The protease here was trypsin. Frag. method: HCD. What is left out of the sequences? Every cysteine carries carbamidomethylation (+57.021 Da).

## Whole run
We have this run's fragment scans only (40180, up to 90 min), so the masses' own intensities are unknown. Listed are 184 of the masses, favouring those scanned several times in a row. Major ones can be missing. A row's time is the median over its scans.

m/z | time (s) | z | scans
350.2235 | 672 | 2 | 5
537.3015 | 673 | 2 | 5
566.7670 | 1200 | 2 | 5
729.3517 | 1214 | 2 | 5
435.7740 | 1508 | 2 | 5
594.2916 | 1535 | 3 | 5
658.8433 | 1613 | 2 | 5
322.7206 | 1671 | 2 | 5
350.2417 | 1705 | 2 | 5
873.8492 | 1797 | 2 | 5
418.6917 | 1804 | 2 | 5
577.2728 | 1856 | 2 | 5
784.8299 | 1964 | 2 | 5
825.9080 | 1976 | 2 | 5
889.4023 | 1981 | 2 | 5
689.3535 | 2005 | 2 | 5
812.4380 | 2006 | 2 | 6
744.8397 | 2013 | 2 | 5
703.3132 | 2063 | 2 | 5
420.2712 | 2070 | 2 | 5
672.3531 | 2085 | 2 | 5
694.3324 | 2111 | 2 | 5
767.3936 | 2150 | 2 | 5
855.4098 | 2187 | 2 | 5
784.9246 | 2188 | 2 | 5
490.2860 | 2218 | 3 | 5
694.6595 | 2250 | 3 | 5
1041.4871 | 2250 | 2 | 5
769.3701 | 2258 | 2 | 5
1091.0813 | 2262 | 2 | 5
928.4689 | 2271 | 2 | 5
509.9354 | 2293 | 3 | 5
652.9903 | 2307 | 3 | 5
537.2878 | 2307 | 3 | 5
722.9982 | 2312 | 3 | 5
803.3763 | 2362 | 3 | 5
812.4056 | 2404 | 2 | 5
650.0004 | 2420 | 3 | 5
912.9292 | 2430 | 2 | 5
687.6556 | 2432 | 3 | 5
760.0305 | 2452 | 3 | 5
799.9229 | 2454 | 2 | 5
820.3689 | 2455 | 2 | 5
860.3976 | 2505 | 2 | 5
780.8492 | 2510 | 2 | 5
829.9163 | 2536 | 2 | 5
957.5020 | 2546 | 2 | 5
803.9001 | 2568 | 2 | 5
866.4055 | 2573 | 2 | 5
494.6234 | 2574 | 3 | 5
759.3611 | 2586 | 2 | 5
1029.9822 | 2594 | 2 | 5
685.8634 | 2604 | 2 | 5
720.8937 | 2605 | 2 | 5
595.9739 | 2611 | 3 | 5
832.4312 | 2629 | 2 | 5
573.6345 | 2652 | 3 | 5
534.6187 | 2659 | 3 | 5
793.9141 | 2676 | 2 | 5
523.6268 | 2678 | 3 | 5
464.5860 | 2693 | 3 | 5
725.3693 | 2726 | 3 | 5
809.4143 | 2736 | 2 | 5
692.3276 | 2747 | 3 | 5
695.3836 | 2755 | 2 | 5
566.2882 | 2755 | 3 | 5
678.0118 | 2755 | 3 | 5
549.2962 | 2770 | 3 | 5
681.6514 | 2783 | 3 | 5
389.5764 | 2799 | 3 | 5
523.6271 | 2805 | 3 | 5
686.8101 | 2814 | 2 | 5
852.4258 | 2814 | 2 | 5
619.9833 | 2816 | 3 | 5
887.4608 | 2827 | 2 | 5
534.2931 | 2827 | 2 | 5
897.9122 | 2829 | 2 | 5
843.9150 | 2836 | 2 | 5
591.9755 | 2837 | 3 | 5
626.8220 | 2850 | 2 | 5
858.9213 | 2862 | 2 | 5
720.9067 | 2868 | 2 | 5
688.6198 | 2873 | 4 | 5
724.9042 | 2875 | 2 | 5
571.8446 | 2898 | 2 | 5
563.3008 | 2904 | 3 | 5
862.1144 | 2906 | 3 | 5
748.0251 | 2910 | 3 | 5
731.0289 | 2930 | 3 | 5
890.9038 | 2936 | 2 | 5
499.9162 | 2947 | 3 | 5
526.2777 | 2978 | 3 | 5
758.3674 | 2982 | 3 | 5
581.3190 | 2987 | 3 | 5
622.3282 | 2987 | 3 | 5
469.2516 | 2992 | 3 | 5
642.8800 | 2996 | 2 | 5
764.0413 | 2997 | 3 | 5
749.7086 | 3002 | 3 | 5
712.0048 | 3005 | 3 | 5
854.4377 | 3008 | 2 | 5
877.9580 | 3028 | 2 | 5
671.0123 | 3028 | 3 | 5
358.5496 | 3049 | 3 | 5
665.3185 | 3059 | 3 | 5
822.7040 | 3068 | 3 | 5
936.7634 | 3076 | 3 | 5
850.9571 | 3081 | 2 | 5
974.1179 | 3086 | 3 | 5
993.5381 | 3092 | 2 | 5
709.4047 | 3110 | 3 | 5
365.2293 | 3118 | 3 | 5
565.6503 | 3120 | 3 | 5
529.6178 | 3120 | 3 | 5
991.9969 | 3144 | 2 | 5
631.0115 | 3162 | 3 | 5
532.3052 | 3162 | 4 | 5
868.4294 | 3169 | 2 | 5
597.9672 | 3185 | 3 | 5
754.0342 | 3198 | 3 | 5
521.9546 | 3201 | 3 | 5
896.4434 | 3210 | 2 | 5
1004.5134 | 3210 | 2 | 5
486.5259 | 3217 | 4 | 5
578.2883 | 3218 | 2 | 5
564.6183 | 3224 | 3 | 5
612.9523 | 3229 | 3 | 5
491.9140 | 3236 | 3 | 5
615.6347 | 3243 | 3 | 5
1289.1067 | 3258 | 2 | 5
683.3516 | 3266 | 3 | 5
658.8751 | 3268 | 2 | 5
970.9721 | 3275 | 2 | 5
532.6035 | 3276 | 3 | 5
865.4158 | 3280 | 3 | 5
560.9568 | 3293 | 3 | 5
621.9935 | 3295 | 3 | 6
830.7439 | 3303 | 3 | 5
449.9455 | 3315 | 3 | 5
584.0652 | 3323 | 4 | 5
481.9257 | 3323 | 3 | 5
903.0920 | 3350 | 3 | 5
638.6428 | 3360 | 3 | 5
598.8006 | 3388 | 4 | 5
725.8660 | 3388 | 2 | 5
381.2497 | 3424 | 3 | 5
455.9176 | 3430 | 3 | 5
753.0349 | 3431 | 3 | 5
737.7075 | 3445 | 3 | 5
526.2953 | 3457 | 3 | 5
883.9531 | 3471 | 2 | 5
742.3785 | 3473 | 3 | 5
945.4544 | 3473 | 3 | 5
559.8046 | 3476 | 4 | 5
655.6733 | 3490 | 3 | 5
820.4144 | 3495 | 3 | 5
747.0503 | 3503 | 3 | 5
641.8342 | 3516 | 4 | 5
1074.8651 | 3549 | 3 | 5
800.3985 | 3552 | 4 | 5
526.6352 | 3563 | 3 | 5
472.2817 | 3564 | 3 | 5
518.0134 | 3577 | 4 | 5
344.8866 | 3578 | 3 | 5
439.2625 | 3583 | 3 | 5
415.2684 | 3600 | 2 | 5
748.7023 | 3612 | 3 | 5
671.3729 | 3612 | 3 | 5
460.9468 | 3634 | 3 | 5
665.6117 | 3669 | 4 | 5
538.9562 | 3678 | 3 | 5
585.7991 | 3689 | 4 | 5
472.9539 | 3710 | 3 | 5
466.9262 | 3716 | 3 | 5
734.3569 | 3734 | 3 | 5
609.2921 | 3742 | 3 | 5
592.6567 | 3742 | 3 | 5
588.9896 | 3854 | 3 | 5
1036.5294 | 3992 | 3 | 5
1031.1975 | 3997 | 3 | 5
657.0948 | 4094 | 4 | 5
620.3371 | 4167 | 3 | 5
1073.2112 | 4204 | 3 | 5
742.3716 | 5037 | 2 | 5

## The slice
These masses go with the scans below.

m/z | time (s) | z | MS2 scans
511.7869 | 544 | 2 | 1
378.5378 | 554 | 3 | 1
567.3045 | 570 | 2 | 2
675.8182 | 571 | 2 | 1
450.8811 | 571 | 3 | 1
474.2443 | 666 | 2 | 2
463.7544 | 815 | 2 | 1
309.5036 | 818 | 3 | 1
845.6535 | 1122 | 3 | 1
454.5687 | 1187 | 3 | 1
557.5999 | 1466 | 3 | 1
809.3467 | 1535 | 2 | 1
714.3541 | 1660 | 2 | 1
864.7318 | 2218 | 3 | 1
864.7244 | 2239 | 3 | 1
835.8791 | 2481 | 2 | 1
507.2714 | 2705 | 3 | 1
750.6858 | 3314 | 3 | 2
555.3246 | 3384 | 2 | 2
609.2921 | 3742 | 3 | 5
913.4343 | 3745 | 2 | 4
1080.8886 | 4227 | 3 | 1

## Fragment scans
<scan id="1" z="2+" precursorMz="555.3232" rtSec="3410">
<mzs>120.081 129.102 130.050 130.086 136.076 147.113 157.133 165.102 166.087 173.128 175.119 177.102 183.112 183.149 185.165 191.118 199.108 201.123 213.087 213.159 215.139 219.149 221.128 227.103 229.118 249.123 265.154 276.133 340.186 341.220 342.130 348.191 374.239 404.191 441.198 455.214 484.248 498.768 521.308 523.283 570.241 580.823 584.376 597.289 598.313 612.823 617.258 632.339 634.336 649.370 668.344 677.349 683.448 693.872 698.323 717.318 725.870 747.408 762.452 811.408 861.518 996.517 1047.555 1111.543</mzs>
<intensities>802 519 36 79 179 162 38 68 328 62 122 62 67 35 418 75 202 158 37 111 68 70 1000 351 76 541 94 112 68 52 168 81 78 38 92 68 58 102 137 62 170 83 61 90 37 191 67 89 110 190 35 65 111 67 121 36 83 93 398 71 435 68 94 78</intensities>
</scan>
Candidates: {"TFVIQFQVK": "99%"}
Ions assigned:
imm F: 120.081
y1-H2O: 129.102
y1-NH3: 130.086
y1: 147.113
internal-VI-CO: 185.165
internal-VI: 213.159
a2: 221.128
b2: 249.123
internal-QF: 276.133
internal-VIQ: 341.220
b3: 348.191
y3: 374.239
internal-QFQ: 404.191
y4: 521.308
y5-NH3: 632.339
y5: 649.370
y6: 762.452
y7: 861.518

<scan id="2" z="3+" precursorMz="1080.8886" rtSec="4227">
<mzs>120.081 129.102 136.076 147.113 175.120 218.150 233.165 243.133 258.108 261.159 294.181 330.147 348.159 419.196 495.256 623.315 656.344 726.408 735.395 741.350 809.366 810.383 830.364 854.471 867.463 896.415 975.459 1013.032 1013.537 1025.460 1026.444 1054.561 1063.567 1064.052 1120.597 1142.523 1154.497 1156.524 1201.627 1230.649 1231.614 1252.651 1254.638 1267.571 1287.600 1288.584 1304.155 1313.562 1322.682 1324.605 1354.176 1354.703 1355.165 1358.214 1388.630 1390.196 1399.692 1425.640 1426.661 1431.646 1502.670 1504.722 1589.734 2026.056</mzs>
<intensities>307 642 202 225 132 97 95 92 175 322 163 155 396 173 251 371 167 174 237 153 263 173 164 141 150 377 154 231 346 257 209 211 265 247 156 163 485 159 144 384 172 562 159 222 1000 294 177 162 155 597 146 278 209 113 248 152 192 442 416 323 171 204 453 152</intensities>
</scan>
Candidates: {"AAVKEQVQSLGAEFLEITGIEESGEGAGGYAK picked at isotope +2": "90%"}
Ions assigned:
imm F: 120.081
y1-H2O: 129.102
imm Y: 136.076
y1: 147.113
y2: 218.150
internal-GAE: 258.108
y5: 495.256
y7: 623.315
b13^2+: 656.344
b7: 726.408
y9: 809.366
b8: 854.471
y10: 896.415
y11: 1025.460
y12: 1154.497
y13: 1267.571
y14: 1324.605
y15: 1425.640
y28-NH3^2+: 1426.661

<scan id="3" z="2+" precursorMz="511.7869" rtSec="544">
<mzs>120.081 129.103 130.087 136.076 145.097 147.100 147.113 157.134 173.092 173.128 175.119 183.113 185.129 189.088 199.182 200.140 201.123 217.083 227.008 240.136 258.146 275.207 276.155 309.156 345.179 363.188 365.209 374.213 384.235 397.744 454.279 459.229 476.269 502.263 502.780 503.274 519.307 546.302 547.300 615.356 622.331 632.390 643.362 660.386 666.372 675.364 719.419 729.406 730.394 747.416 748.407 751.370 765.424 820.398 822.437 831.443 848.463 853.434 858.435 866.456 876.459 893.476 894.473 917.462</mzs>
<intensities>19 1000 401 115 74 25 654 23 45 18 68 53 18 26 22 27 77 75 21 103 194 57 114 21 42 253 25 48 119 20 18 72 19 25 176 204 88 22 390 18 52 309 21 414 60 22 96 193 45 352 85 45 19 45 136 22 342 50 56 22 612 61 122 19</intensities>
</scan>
Candidates: {"RLNYISEK": "99%"}
Ions assigned:
y1-H2O: 129.103
y1-NH3: 130.087
imm Y: 136.076
y1: 147.113
internal-IS-CO: 173.128
internal-IS-H2O: 183.113
internal-SE-CO: 189.088
internal-IS: 201.123
internal-SE: 217.083
y2-H2O: 258.146
y2: 276.155
y3-H2O: 345.179
y3: 363.188
b6-H2O^2+: 365.209
b6^2+: 374.213
b3: 384.235
y4: 476.269
precursor-H2O^2+: 502.780
precursor-NH3^2+: 503.274
a4: 519.307
b4: 547.300
a5: 632.390
b5-NH3: 643.362
b5: 660.386
a6: 719.419
b6-H2O: 729.406
b6-NH3: 730.394
b6: 747.416
a7: 848.463
y7: 866.456
b7: 876.459

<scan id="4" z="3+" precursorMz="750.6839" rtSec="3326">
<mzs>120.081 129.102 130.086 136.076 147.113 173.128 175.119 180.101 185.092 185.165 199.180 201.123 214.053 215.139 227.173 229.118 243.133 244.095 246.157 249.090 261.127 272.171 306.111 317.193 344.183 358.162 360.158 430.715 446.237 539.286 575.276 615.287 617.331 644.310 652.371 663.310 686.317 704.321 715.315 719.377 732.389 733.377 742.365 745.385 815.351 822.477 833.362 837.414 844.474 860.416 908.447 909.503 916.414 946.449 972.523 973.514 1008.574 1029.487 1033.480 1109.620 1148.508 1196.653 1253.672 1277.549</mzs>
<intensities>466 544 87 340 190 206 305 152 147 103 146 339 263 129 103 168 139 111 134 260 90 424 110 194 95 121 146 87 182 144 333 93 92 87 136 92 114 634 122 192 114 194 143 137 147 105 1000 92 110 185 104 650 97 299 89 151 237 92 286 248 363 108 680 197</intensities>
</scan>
Candidates: {"LM(ox)KDIQDLEDSLEEEEAAR": "99%"}
Ions assigned:
y1: 175.119
y2: 246.157
b2: 261.127
y3: 317.193
internal-DLE: 358.162
b7^2+: 430.715
y4: 446.237
y5: 575.276
b5: 617.331
y6-H2O: 686.317
y6: 704.321
b6: 745.385
y7-H2O: 815.351
y7: 833.362
b7: 860.416
b8-CH4SO: 909.503
y8: 946.449
y9: 1033.480
y10: 1148.508
y11: 1277.549

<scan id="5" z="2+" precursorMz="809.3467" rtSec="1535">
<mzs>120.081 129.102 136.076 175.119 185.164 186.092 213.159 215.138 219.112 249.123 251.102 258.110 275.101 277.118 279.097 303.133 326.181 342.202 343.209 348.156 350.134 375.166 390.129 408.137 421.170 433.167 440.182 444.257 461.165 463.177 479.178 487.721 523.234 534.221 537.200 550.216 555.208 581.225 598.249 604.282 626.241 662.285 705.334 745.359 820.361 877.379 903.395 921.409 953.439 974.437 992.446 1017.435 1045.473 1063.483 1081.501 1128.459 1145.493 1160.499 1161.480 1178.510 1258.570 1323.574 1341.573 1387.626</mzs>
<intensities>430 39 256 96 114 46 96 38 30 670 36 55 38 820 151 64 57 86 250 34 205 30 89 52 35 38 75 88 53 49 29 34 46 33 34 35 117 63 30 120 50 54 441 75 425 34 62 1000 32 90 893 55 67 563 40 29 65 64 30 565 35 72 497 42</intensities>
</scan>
Candidates: {"FEYDAATDTCTPAR": "99%"}
Ions assigned:
imm F: 120.081
imm Y: 136.076
y1: 175.119
a2: 249.123
internal-YD-CO: 251.102
internal-DAA: 258.110
b2: 277.118
internal-YD: 279.097
y3-NH3: 326.181
y3: 343.209
internal-YDA: 350.134
internal-EYD-H2O: 390.129
internal-EYD: 408.137
internal-YDAA: 421.170
b3: 440.182
y4: 444.257
internal-EYDA: 479.178
y9-H2O^2+: 487.721
b4-H2O: 537.200
b4: 555.208
a5: 598.249
y5: 604.282
b5: 626.241
y12-H2O^2+: 662.285
y6: 705.334
y7: 820.361
y8-H2O: 903.395
y8: 921.409
y9-H2O: 974.437
y9: 992.446
y10-H2O: 1045.473
y10: 1063.483
y11-H2O: 1160.499
y11-NH3: 1161.480
y11: 1178.510
y12-H2O: 1323.574
y12: 1341.573

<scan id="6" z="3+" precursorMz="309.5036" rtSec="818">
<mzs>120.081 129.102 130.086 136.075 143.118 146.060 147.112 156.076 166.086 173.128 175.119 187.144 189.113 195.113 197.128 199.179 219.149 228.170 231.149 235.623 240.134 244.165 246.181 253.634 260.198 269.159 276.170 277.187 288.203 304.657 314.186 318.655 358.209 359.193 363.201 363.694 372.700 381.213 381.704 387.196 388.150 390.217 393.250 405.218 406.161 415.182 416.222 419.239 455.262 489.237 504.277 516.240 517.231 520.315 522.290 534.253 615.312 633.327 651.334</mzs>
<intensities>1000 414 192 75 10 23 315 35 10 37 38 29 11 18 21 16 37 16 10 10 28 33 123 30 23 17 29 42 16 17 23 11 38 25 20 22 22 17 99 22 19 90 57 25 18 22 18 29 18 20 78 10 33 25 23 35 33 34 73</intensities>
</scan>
Candidates: {"FKEEFVK": "99%"}
Ions assigned:
imm F: 120.081
y1-H2O: 129.102
y1-NH3: 130.086
y1: 147.112
y3^2+: 197.128
y2-H2O: 228.170
y2: 246.181
b2: 276.170
y6-H2O^2+: 381.213
y6-NH3^2+: 381.704
internal-EEF-H2O: 388.150
y6^2+: 390.217
y3: 393.250
internal-EEF: 406.161
y4-H2O: 504.277
b4-H2O: 516.240
b4-NH3: 517.231
y4: 522.290
b4: 534.253
y5-H2O: 633.327
y5: 651.334

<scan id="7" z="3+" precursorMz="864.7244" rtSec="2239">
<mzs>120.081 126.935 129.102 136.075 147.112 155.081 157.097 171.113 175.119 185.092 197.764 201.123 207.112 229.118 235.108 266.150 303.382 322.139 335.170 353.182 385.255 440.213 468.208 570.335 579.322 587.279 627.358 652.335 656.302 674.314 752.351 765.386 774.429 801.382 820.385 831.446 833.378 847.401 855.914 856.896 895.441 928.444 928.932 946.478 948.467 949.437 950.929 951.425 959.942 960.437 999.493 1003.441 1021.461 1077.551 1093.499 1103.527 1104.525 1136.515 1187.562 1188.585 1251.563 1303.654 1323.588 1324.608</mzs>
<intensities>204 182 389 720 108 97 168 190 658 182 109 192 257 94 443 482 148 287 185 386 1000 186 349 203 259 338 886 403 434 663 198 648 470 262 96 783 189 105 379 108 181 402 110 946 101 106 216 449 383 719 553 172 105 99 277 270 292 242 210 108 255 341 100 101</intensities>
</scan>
Candidates: {"YASPPASPGPTDEAGTM(ox)N(deam)GFGGQPIR": "98%"}
Ions assigned:
imm F: 120.081
imm Y: 136.075
internal-PG: 155.081
internal-SP-CO: 157.097
y1: 175.119
internal-SP: 185.092
a2: 207.112
b2: 235.108
internal-PPA: 266.150
b3: 322.139
internal-ASPP: 353.182
y3: 385.255
internal-PGPTD: 468.208
y5: 570.335
b6: 587.279
y6: 627.358
b7-H2O: 656.302
b7: 674.314
y7: 774.429
y8: 831.446
y9: 946.478
y19-H2O^2+: 950.929
y19-NH3^2+: 951.425
y19^2+: 959.942
y19^2+ isotope: 960.437
y20^2+: 1003.441
y10: 1093.499
y12: 1251.563
b14-H2O: 1323.588

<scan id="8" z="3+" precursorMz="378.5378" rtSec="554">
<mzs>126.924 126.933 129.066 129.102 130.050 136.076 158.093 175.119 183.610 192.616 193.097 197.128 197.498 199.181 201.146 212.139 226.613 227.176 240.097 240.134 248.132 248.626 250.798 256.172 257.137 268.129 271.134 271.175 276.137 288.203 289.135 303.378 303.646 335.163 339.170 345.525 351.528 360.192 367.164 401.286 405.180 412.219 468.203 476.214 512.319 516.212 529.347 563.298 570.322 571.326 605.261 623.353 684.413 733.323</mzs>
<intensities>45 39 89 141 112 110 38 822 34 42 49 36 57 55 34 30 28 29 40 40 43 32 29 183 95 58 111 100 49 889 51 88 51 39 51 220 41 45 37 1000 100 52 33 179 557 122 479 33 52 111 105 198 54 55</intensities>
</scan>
Candidates: {"M(ox)KEAEQLIR": "99%"}
Ions assigned:
y1-NH3: 158.093
y1: 175.119
internal-LI-CO: 199.181
y3^2+: 201.146
b2-CH4SO: 212.139
internal-LI: 227.176
y2-NH3: 271.175
b2: 276.137
y2: 288.203
b6^2+: 367.164
y3: 401.286
b3: 405.180
b4-CH4SO: 412.219
b4: 476.214
y4-NH3: 512.319
y4: 529.347
b5: 605.261
b6: 733.323

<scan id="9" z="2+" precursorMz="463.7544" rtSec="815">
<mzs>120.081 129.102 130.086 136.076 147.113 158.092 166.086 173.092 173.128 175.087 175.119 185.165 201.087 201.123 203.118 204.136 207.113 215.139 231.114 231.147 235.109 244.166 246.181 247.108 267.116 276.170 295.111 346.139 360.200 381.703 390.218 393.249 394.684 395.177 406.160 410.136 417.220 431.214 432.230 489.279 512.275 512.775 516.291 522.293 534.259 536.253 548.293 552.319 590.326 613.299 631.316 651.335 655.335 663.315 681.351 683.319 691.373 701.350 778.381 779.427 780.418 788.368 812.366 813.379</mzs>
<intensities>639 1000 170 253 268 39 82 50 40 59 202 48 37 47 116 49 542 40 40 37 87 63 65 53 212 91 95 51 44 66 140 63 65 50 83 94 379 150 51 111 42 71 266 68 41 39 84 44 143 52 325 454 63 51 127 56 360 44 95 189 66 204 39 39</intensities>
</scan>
The same neutral mass as scan 6, at another charge and at about the same time. Shared peaks include that scan's b2, b4, y1, y2, y3, y4, y5 and y6^2+.
Candidates: {"FKEEFVK": "99%"}
Ions assigned:
imm F: 120.081
y1-H2O: 129.102
y1-NH3: 130.086
y1: 147.113
y2: 246.181
b2: 276.170
y6-NH3^2+: 381.703
y6^2+: 390.218
y3: 393.249
internal-EEF: 406.160
y4: 522.293
b4: 534.259
y5: 651.335
b5-H2O: 663.315
y6: 779.427

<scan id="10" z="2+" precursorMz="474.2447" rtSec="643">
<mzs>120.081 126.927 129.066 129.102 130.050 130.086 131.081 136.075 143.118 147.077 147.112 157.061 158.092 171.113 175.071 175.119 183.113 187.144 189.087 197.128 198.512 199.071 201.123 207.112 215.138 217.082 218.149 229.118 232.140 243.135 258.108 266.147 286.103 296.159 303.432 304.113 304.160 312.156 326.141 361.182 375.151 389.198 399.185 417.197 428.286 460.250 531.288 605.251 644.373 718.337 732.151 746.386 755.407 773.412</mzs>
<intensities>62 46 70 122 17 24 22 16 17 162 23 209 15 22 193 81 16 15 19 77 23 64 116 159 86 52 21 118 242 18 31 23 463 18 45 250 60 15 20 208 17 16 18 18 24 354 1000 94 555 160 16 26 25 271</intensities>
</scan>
Candidates: {"SSEIAVEGR": "99%"}
Ions assigned:
internal-AV-CO: 143.118
a2: 147.077
b2-H2O: 157.061
y1-NH3: 158.092
internal-AV: 171.113
b2: 175.071
y1: 175.119
internal-SE-CO: 189.087
internal-SE-H2O: 199.071
internal-VE-CO: 201.123
internal-EI-CO: 215.138
internal-SE: 217.082
internal-VE: 229.118
y2: 232.140
internal-EI: 243.135
y5^2+: 266.147
b3-H2O: 286.103
b3: 304.113
y3: 361.182
b4-H2O: 399.185
b4: 417.197
y4: 460.250
y5: 531.288
y6: 644.373
y7-H2O: 755.407
y7: 773.412

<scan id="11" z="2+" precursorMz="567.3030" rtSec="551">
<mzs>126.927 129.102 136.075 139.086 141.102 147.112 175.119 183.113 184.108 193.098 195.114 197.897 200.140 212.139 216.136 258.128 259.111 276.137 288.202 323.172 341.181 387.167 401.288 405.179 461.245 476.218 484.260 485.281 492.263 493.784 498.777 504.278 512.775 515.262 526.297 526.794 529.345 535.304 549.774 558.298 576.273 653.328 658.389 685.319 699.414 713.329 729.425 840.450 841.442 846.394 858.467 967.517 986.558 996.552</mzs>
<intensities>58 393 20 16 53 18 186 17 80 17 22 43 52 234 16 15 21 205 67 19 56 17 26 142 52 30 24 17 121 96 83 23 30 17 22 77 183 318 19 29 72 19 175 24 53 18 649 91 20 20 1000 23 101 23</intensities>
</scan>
Same neutral mass as scan 8, in a different charge state and at about the same time. Recurring here: that scan's b2, b3, b4, y1, y2, y3 and y4.
Candidates: {"M(ox)KEAEQLIR": "99%"}
Ions assigned:
y1: 175.119
b2-CH4SO: 212.139
b2-H2O: 258.128
b2-NH3: 259.111
b2: 276.137
y2: 288.202
b3-CH4SO: 341.181
b3-H2O: 387.167
y3: 401.288
b3: 405.179
b4: 476.218
y8^2+: 493.784
y4: 529.345
precursor-CH4SO^2+: 535.304
precursor-H2O^2+: 558.298
y5: 658.389
y6: 729.425
y7-H2O: 840.450
y7-NH3: 841.442
b7: 846.394
y7: 858.467
y8: 986.558

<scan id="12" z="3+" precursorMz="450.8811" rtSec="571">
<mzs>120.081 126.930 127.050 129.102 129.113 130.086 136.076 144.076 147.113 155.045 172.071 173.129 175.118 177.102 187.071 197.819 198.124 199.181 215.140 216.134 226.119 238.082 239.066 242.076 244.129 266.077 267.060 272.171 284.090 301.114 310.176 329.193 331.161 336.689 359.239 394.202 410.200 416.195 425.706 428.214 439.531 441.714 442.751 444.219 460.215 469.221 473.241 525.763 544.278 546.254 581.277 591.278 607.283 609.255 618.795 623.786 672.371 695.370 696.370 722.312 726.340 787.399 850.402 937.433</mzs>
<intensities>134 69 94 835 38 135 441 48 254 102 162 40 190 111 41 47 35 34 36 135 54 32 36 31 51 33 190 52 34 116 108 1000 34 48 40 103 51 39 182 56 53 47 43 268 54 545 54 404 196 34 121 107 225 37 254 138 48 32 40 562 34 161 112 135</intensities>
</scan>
Candidates: {"NGELSKDYDGPR": "99%"}
Ions assigned:
imm R: 129.113
imm Y: 136.076
a2: 144.076
b2-NH3: 155.045
b2: 172.071
y1: 175.118
internal-GE: 187.071
internal-SK-H2O: 198.124
internal-SK: 216.134
internal-KD: 244.129
y2: 272.171
b3-NH3: 284.090
b3: 301.114
y3: 329.193
internal-SKD: 331.161
y7^2+: 425.706
y4: 444.219
y8-H2O^2+: 460.215
y8^2+: 469.221
y9^2+: 525.763
y10-H2O^2+: 581.277
y5: 607.283
y11^2+: 618.795
y6: 722.312
b7-H2O: 726.340
y7: 850.402
y8: 937.433

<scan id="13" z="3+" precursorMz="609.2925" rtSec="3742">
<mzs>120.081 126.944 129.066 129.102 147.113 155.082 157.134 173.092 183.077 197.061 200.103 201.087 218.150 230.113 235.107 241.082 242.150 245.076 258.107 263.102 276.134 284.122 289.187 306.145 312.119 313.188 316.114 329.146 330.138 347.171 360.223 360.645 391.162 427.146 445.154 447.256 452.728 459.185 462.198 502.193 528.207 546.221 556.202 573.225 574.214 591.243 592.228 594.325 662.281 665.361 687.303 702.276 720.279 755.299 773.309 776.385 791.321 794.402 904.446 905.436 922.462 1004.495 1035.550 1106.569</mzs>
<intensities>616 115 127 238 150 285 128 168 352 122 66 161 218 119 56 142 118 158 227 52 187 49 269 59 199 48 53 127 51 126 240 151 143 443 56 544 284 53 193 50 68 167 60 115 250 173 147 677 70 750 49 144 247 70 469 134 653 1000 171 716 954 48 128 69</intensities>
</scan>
Candidates: {"EAEDFQAIQEAFSAAAK": "99%"}
Ions assigned:
imm F: 120.081
y1-H2O: 129.102
y1: 147.113
a2: 173.092
b2-H2O: 183.077
internal-QA: 200.103
b2: 201.087
y2: 218.150
internal-SAA: 230.113
internal-FS: 235.107
internal-IQ: 242.150
internal-ED: 245.076
internal-QE: 258.107
internal-DF: 263.102
internal-FQ: 276.134
y3: 289.187
internal-AFS: 306.145
b3-H2O: 312.119
internal-QAI: 313.188
internal-AED: 316.114
internal-QEA: 329.146
internal-FQA: 347.171
y4: 360.223
internal-DFQ: 391.162
b4-H2O: 427.146
b4: 445.154
y5: 447.256
y9-H2O^2+: 452.728
internal-DFQA: 462.198
b5-H2O: 574.214
b5: 592.228
y6: 594.325
y7: 665.361
b6-H2O: 702.276
b6: 720.279
b7-H2O: 773.309
y8-H2O: 776.385
b7: 791.321
y8: 794.402
y9-H2O: 904.446
y9-NH3: 905.436
y9: 922.462
y10: 1035.550

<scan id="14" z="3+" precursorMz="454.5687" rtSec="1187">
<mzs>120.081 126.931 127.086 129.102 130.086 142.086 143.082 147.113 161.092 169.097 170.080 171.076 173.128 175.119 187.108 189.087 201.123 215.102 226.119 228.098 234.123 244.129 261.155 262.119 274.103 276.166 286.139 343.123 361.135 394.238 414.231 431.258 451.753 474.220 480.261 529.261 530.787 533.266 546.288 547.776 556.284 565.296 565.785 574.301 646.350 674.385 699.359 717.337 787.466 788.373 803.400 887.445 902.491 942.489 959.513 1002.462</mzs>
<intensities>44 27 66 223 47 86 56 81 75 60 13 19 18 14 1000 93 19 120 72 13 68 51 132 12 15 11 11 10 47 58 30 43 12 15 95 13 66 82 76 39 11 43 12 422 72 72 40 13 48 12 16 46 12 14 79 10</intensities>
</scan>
Candidates: {"DVSTGDLKDAVNK": "99%"}
Ions assigned:
y1-H2O: 129.102
y1-NH3: 130.086
y1: 147.113
internal-ST-CO: 161.092
internal-ST-H2O: 171.076
a2: 187.108
internal-ST: 189.087
b2: 215.102
y2-NH3: 244.129
y2: 261.155
internal-TGD: 274.103
internal-GDL: 286.139
internal-STGD: 361.135
y7^2+: 394.238
y4-NH3: 414.231
y4: 431.258
y8^2+: 451.753
y9^2+: 480.261
y5-NH3: 529.261
y10^2+: 530.787
y5: 546.288
y11-H2O^2+: 565.296
y11-NH3^2+: 565.785
y11^2+: 574.301
y6: 674.385
y7: 787.466
y8: 902.491
y9-NH3: 942.489
y9: 959.513

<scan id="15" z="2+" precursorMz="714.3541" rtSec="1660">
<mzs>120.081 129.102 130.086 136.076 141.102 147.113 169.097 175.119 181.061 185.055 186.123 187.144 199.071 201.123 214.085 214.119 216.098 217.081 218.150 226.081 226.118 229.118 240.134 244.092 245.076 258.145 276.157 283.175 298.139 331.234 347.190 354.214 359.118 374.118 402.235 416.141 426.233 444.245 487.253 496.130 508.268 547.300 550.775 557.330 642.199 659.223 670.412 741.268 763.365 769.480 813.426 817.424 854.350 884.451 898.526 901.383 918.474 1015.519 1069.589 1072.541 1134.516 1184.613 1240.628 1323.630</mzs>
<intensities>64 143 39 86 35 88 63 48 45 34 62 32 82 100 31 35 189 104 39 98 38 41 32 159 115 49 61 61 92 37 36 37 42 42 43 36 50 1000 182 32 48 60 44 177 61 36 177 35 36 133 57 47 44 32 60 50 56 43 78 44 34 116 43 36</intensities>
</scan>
Candidates: {"NEDGNEVIIPAEK": "99%"}
Ions assigned:
y1-H2O: 129.102
y1-NH3: 130.086
internal-PA-CO: 141.102
y1: 147.113
internal-PA: 169.097
internal-EV-CO: 201.123
a2: 216.098
internal-ED-CO: 217.081
b2-H2O: 226.081
internal-EV: 229.118
b2: 244.092
internal-ED: 245.076
y2-H2O: 258.145
y2: 276.157
internal-PAE: 298.139
y3: 347.190
b3: 359.118
b4: 416.141
y4-H2O: 426.233
y4: 444.245
y5: 557.330
b6-NH3: 642.199
b6: 659.223
y6: 670.412
b7-NH3: 741.268
y7: 769.480
b8-NH3: 854.350
y8: 898.526
y10: 1069.589
y11: 1184.613

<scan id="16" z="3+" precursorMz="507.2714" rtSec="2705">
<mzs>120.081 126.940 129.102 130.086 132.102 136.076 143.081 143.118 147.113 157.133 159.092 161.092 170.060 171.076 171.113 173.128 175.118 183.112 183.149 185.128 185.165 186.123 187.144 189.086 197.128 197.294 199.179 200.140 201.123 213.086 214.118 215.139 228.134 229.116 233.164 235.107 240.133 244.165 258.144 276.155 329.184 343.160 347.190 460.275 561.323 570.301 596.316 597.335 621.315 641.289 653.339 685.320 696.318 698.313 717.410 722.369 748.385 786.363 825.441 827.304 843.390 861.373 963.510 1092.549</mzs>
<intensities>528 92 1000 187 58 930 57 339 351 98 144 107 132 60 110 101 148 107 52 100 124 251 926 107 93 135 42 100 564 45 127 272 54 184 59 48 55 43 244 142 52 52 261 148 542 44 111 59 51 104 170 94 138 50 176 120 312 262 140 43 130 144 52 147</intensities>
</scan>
Candidates: {"TINVESKPIFDEK": "99%"}
Ions assigned:
imm F: 120.081
y1-H2O: 129.102
y1-NH3: 130.086
y1: 147.113
a2: 187.144
b2-H2O: 197.128
b2: 215.139
y2-H2O: 258.144
y2: 276.155
b3: 329.184
internal-NVE: 343.160
y10^2+: 596.316
y11^2+: 653.339
y6: 748.385
y8: 963.510
y9: 1092.549

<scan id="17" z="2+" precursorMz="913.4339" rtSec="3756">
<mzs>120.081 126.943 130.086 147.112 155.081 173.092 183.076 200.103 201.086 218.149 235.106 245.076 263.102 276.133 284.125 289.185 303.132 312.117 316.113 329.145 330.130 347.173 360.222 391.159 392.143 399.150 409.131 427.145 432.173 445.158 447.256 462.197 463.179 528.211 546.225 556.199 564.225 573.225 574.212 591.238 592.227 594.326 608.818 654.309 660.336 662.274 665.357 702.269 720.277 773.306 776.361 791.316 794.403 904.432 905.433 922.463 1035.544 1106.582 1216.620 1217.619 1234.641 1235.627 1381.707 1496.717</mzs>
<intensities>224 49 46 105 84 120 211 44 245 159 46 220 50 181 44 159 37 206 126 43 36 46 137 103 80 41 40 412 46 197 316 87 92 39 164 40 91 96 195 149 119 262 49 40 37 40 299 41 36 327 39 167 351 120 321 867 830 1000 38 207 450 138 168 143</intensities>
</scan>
Same neutral mass as scan 13, at another charge and at about the same time. Shared peaks include that scan's y3, y4, y5, y6, y7, y8, y9 and y10.
Candidates: {"EAEDFQAIQEAFSAAAK": "99%"}
Ions assigned:
imm F: 120.081
y1-NH3: 130.086
y1: 147.112
a2: 173.092
b2-H2O: 183.076
internal-QA: 200.103
b2: 201.086
y2: 218.149
internal-FS: 235.106
internal-ED: 245.076
internal-DF: 263.102
internal-FQ: 276.133
y3: 289.185
b3-H2O: 312.117
internal-AED: 316.113
internal-QEA: 329.145
b3: 330.130
internal-FQA: 347.173
y4: 360.222
internal-DFQ: 391.159
internal-EDF: 392.143
b4-H2O: 427.145
b4: 445.158
y5: 447.256
internal-DFQA: 462.197
internal-AEDF: 463.179
a5: 564.225
b5-H2O: 574.212
b5: 592.227
y6: 594.326
y12-H2O^2+: 608.818
y7: 665.357
b6-H2O: 702.269
b6: 720.277
b7-H2O: 773.306
b7: 791.316
y8: 794.403
precursor-H2O^2+: 904.432
y9-NH3: 905.433
y9: 922.463
y10: 1035.544
y11: 1106.582
y12-H2O: 1216.620
y12-NH3: 1217.619
y12: 1234.641
y13: 1381.707
y14: 1496.717

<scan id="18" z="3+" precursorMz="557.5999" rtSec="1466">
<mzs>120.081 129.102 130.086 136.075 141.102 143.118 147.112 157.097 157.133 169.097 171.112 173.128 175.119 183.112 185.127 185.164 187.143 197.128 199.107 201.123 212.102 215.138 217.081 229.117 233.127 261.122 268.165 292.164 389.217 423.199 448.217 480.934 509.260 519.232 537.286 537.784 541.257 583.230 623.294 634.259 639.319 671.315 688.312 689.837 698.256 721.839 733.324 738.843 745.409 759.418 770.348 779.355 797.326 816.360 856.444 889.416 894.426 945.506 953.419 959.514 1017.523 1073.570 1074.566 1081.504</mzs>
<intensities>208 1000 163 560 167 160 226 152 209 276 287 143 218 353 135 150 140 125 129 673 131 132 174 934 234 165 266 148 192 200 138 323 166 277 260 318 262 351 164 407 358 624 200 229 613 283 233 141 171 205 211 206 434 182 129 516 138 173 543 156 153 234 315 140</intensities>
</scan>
Candidates: {"LDTPYKGVVDCTM(ox)R": "99%"}
Ions assigned:
imm Y: 136.075
y1: 175.119
a2: 201.123
y3^2+: 212.102
b2: 229.117
internal-PYK: 389.217
y3: 423.199
y9-CH4SO^2+: 509.260
y4-CH4SO: 519.232
y9^2+: 541.257
y4: 583.230
y5-CH4SO: 634.259
y11-CH4SO^2+: 639.319
y11^2+: 671.315
y12-CH4SO^2+: 689.837
y5: 698.256
y12^2+: 721.839
y6-CH4SO: 733.324
y13-H2O^2+: 770.348
y13^2+: 779.355
y6: 797.326
b8-H2O: 856.444
y8-CH4SO: 889.416
y8: 953.419
y9: 1081.504

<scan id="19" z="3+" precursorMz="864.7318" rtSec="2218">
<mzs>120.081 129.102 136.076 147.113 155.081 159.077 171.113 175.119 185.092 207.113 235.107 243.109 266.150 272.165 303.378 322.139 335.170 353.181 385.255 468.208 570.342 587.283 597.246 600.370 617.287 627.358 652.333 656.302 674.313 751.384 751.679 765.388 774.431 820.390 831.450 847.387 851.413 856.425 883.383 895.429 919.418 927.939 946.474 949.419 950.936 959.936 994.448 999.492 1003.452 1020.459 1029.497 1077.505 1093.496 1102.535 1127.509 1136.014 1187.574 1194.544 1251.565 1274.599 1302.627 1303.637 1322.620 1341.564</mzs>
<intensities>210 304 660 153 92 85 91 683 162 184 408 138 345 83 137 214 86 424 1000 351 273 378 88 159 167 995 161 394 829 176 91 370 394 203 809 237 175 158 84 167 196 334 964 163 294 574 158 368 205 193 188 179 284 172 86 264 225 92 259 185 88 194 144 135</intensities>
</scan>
Same precursor as scan 7 and at about the same time. Recurring here: scan 7's y6, y7, y8, y9, y10, y12, y19^2+ and y20^2+.
Candidates: {"YASPPASPGPTDEAGTM(ox)N(deam)GFGGQPIR": "98%"}
Ions assigned:
imm F: 120.081
imm Y: 136.076
internal-PG: 155.081
internal-AS: 159.077
y1: 175.119
internal-SP: 185.092
a2: 207.113
b2: 235.107
internal-GGQ: 243.109
internal-PPA: 266.150
b3: 322.139
internal-ASPP: 353.181
y3: 385.255
internal-PGPTD: 468.208
y5: 570.342
b6: 587.283
y12-H2O^2+: 617.287
y6: 627.358
b7-H2O: 656.302
b7: 674.313
y7: 774.431
y8: 831.450
y19-CH4SO^2+: 927.939
y9: 946.474
y19-H2O^2+: 950.936
y19^2+: 959.936
y20-H2O^2+: 994.448
y20^2+: 1003.452
y10: 1093.496
y23-NH3^2+: 1127.509
y23^2+: 1136.014
y12-CH4SO: 1187.574
y11: 1194.544
y12: 1251.565
y13: 1322.620

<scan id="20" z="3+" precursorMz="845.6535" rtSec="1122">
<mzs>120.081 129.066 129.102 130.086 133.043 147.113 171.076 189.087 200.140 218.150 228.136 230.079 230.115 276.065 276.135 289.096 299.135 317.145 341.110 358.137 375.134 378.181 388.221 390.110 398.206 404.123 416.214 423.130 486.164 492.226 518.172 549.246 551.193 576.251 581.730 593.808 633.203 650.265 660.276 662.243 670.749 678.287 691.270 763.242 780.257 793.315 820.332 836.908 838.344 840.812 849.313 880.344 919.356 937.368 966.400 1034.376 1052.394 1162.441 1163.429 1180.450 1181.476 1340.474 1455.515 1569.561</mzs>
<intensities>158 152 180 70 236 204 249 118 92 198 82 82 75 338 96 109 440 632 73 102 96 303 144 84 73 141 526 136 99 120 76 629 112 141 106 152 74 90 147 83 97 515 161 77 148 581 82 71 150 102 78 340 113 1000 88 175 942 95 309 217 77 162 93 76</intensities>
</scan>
Candidates: {"STQVCDFQNDCQDGSDEGNCAK": "99%"}
Ions assigned:
imm F: 120.081
y1-H2O: 129.102
y1-NH3: 130.086
imm C(cam): 133.043
y1: 147.113
b2-H2O: 171.076
b2: 189.087
y2-H2O: 200.140
y2: 218.150
internal-QV: 228.136
internal-ND: 230.079
internal-TQ: 230.115
internal-CD: 276.065
internal-FQ: 276.135
internal-CQ: 289.096
b3-H2O: 299.135
b3: 317.145
internal-QND: 358.137
internal-VCD: 375.134
y3: 378.181
a4: 388.221
internal-NDC: 390.110
b4-H2O: 398.206
internal-DCQ: 404.123
b4: 416.214
internal-CDF: 423.130
y4: 492.226
y5: 549.246
internal-CDFQ: 551.193
b5: 576.251
y11-H2O^2+: 581.730
y6-H2O: 660.276
y12^2+: 670.749
y6: 678.287
b6: 691.270
y7: 793.315
b7-H2O: 820.332
b7: 838.344
y15^2+: 849.313
y8: 880.344
y9-H2O: 919.356
y9: 937.368
b8: 966.400
y10-H2O: 1034.376
y10: 1052.394
y11-H2O: 1162.441
y11-NH3: 1163.429
y11: 1180.450
y12: 1340.474
y13: 1455.515
y14: 1569.561

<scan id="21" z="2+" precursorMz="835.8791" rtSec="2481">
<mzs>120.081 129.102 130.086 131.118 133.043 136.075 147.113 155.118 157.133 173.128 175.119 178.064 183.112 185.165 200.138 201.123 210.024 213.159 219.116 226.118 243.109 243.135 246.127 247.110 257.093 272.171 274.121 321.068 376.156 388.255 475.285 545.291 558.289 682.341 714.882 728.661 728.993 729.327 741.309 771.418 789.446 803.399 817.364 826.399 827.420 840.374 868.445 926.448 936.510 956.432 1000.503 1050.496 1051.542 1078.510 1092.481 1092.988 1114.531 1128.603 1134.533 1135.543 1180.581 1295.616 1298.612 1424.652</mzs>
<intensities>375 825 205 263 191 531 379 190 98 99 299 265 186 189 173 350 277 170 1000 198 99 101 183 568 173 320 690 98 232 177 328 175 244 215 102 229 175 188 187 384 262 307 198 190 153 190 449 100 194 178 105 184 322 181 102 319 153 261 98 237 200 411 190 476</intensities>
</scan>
Candidates: {"M(ox)VEDEDFSNISGLAK": "99%"}
Ions assigned:
imm F: 120.081
y1-H2O: 129.102
y1-NH3: 130.086
y1: 147.113
b2-CH4SO: 183.112
y2-H2O: 200.138
y2-NH3: 201.123
a2: 219.116
b2: 247.110
b3: 376.156
y4: 388.255
y5: 475.285
y8: 789.446
y9: 936.510
y10: 1051.542
y11: 1180.581
y12: 1295.616
y13: 1424.652

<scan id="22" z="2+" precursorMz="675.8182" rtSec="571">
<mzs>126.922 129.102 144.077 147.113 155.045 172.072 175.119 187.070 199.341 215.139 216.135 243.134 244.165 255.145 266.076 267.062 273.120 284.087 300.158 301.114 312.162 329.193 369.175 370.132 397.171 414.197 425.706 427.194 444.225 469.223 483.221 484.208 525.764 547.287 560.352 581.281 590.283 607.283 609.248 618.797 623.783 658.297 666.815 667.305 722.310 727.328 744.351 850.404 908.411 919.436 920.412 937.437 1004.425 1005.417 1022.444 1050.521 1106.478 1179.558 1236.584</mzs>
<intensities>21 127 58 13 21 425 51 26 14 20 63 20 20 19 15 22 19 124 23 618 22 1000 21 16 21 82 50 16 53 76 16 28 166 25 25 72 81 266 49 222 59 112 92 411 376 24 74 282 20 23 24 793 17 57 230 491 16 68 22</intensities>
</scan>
The same neutral mass as scan 12, at another charge and at about the same time. Recurring here: scan 12's y5, y6, y7, y7^2+, y8, y8^2+, y9^2+ and y11^2+.
Candidates: {"NGELSKDYDGPR": "99%"}
Ions assigned:
a2: 144.077
b2-NH3: 155.045
b2: 172.072
y1: 175.119
internal-GE: 187.070
internal-EL-CO: 215.139
internal-SK: 216.135
internal-EL: 243.134
y2-NH3: 255.145
a3: 273.120
b3-NH3: 284.087
b3: 301.114
y3: 329.193
b4-NH3: 397.171
b4: 414.197
y7^2+: 425.706
y4-NH3: 427.194
y4: 444.225
y8^2+: 469.223
b5-H2O: 483.221
b5-NH3: 484.208
y9^2+: 525.764
y10-H2O^2+: 581.281
y10^2+: 590.283
y5: 607.283
y11^2+: 618.797
precursor-H2O^2+: 666.815
precursor-NH3^2+: 667.305
y6: 722.310
b7-NH3: 727.328
b7: 744.351
y7: 850.404
y8-NH3: 920.412
y8: 937.437
b9-H2O: 1004.425
b9-NH3: 1005.417
b9: 1022.444
y9: 1050.521
y10: 1179.558
y11: 1236.584

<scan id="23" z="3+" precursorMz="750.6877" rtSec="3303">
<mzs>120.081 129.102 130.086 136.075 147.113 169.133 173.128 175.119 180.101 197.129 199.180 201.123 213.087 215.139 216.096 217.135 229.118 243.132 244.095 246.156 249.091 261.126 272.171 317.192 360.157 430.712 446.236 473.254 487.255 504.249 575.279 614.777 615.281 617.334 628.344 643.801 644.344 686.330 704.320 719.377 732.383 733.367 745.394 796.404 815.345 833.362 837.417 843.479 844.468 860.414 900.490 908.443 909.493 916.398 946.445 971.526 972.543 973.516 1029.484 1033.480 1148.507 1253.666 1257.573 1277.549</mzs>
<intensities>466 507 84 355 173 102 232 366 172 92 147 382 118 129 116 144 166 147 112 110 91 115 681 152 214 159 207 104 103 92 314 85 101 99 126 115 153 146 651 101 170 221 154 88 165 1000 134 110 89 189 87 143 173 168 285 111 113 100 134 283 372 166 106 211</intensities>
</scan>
Same precursor as scan 4 and at about the same time. Recurring here: scan 4's y4, y5, y6, y7, y8, y9, y10 and y11.
Candidates: {"LM(ox)KDIQDLEDSLEEEEAAR": "99%"}
Ions assigned:
internal-SL-CO: 173.128
y1: 175.119
b2-CH4SO: 197.129
internal-SL: 201.123
internal-LE-CO: 215.139
internal-QD-CO: 216.096
internal-DI: 229.118
internal-LE: 243.132
internal-QD: 244.095
y2: 246.156
b2: 261.126
y3: 317.192
b7^2+: 430.712
y4: 446.236
b8^2+: 487.255
b4: 504.249
y5: 575.279
b5: 617.334
b11-H2O^2+: 643.801
y6: 704.320
b6: 745.394
y7-H2O: 815.345
y7: 833.362
b7: 860.414
y8: 946.445
y9: 1033.480
y10: 1148.507
y11: 1277.549

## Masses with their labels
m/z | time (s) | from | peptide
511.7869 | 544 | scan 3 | RLNYISEK
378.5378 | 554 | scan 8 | M(ox)KEAEQLIR
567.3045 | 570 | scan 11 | M(ox)KEAEQLIR
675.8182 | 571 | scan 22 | NGELSKDYDGPR
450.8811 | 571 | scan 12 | NGELSKDYDGPR
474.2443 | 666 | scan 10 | SSEIAVEGR
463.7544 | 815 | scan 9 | FKEEFVK
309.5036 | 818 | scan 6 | FKEEFVK
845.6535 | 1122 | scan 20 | STQVCDFQNDCQDGSDEGNCAK
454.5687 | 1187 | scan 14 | DVSTGDLKDAVNK
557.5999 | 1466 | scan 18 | LDTPYKGVVDCTM(ox)R
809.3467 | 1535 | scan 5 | FEYDAATDTCTPAR
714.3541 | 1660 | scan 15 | NEDGNEVIIPAEK
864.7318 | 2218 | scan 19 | YASPPASPGPTDEAGTM(ox)N(deam)GFGGQPIR
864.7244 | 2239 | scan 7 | YASPPASPGPTDEAGTM(ox)N(deam)GFGGQPIR
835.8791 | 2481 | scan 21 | M(ox)VEDEDFSNISGLAK
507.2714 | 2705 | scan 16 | TINVESKPIFDEK
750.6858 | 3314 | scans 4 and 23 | LM(ox)KDIQDLEDSLEEEEAAR
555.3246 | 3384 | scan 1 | TFVIQFQVK
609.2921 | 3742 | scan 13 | EAEDFQAIQEAFSAAAK
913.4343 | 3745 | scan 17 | EAEDFQAIQEAFSAAAK
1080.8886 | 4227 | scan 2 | AAVKEQVQSLGAEFLEITGIEESGEGAGGYAK picked at isotope +2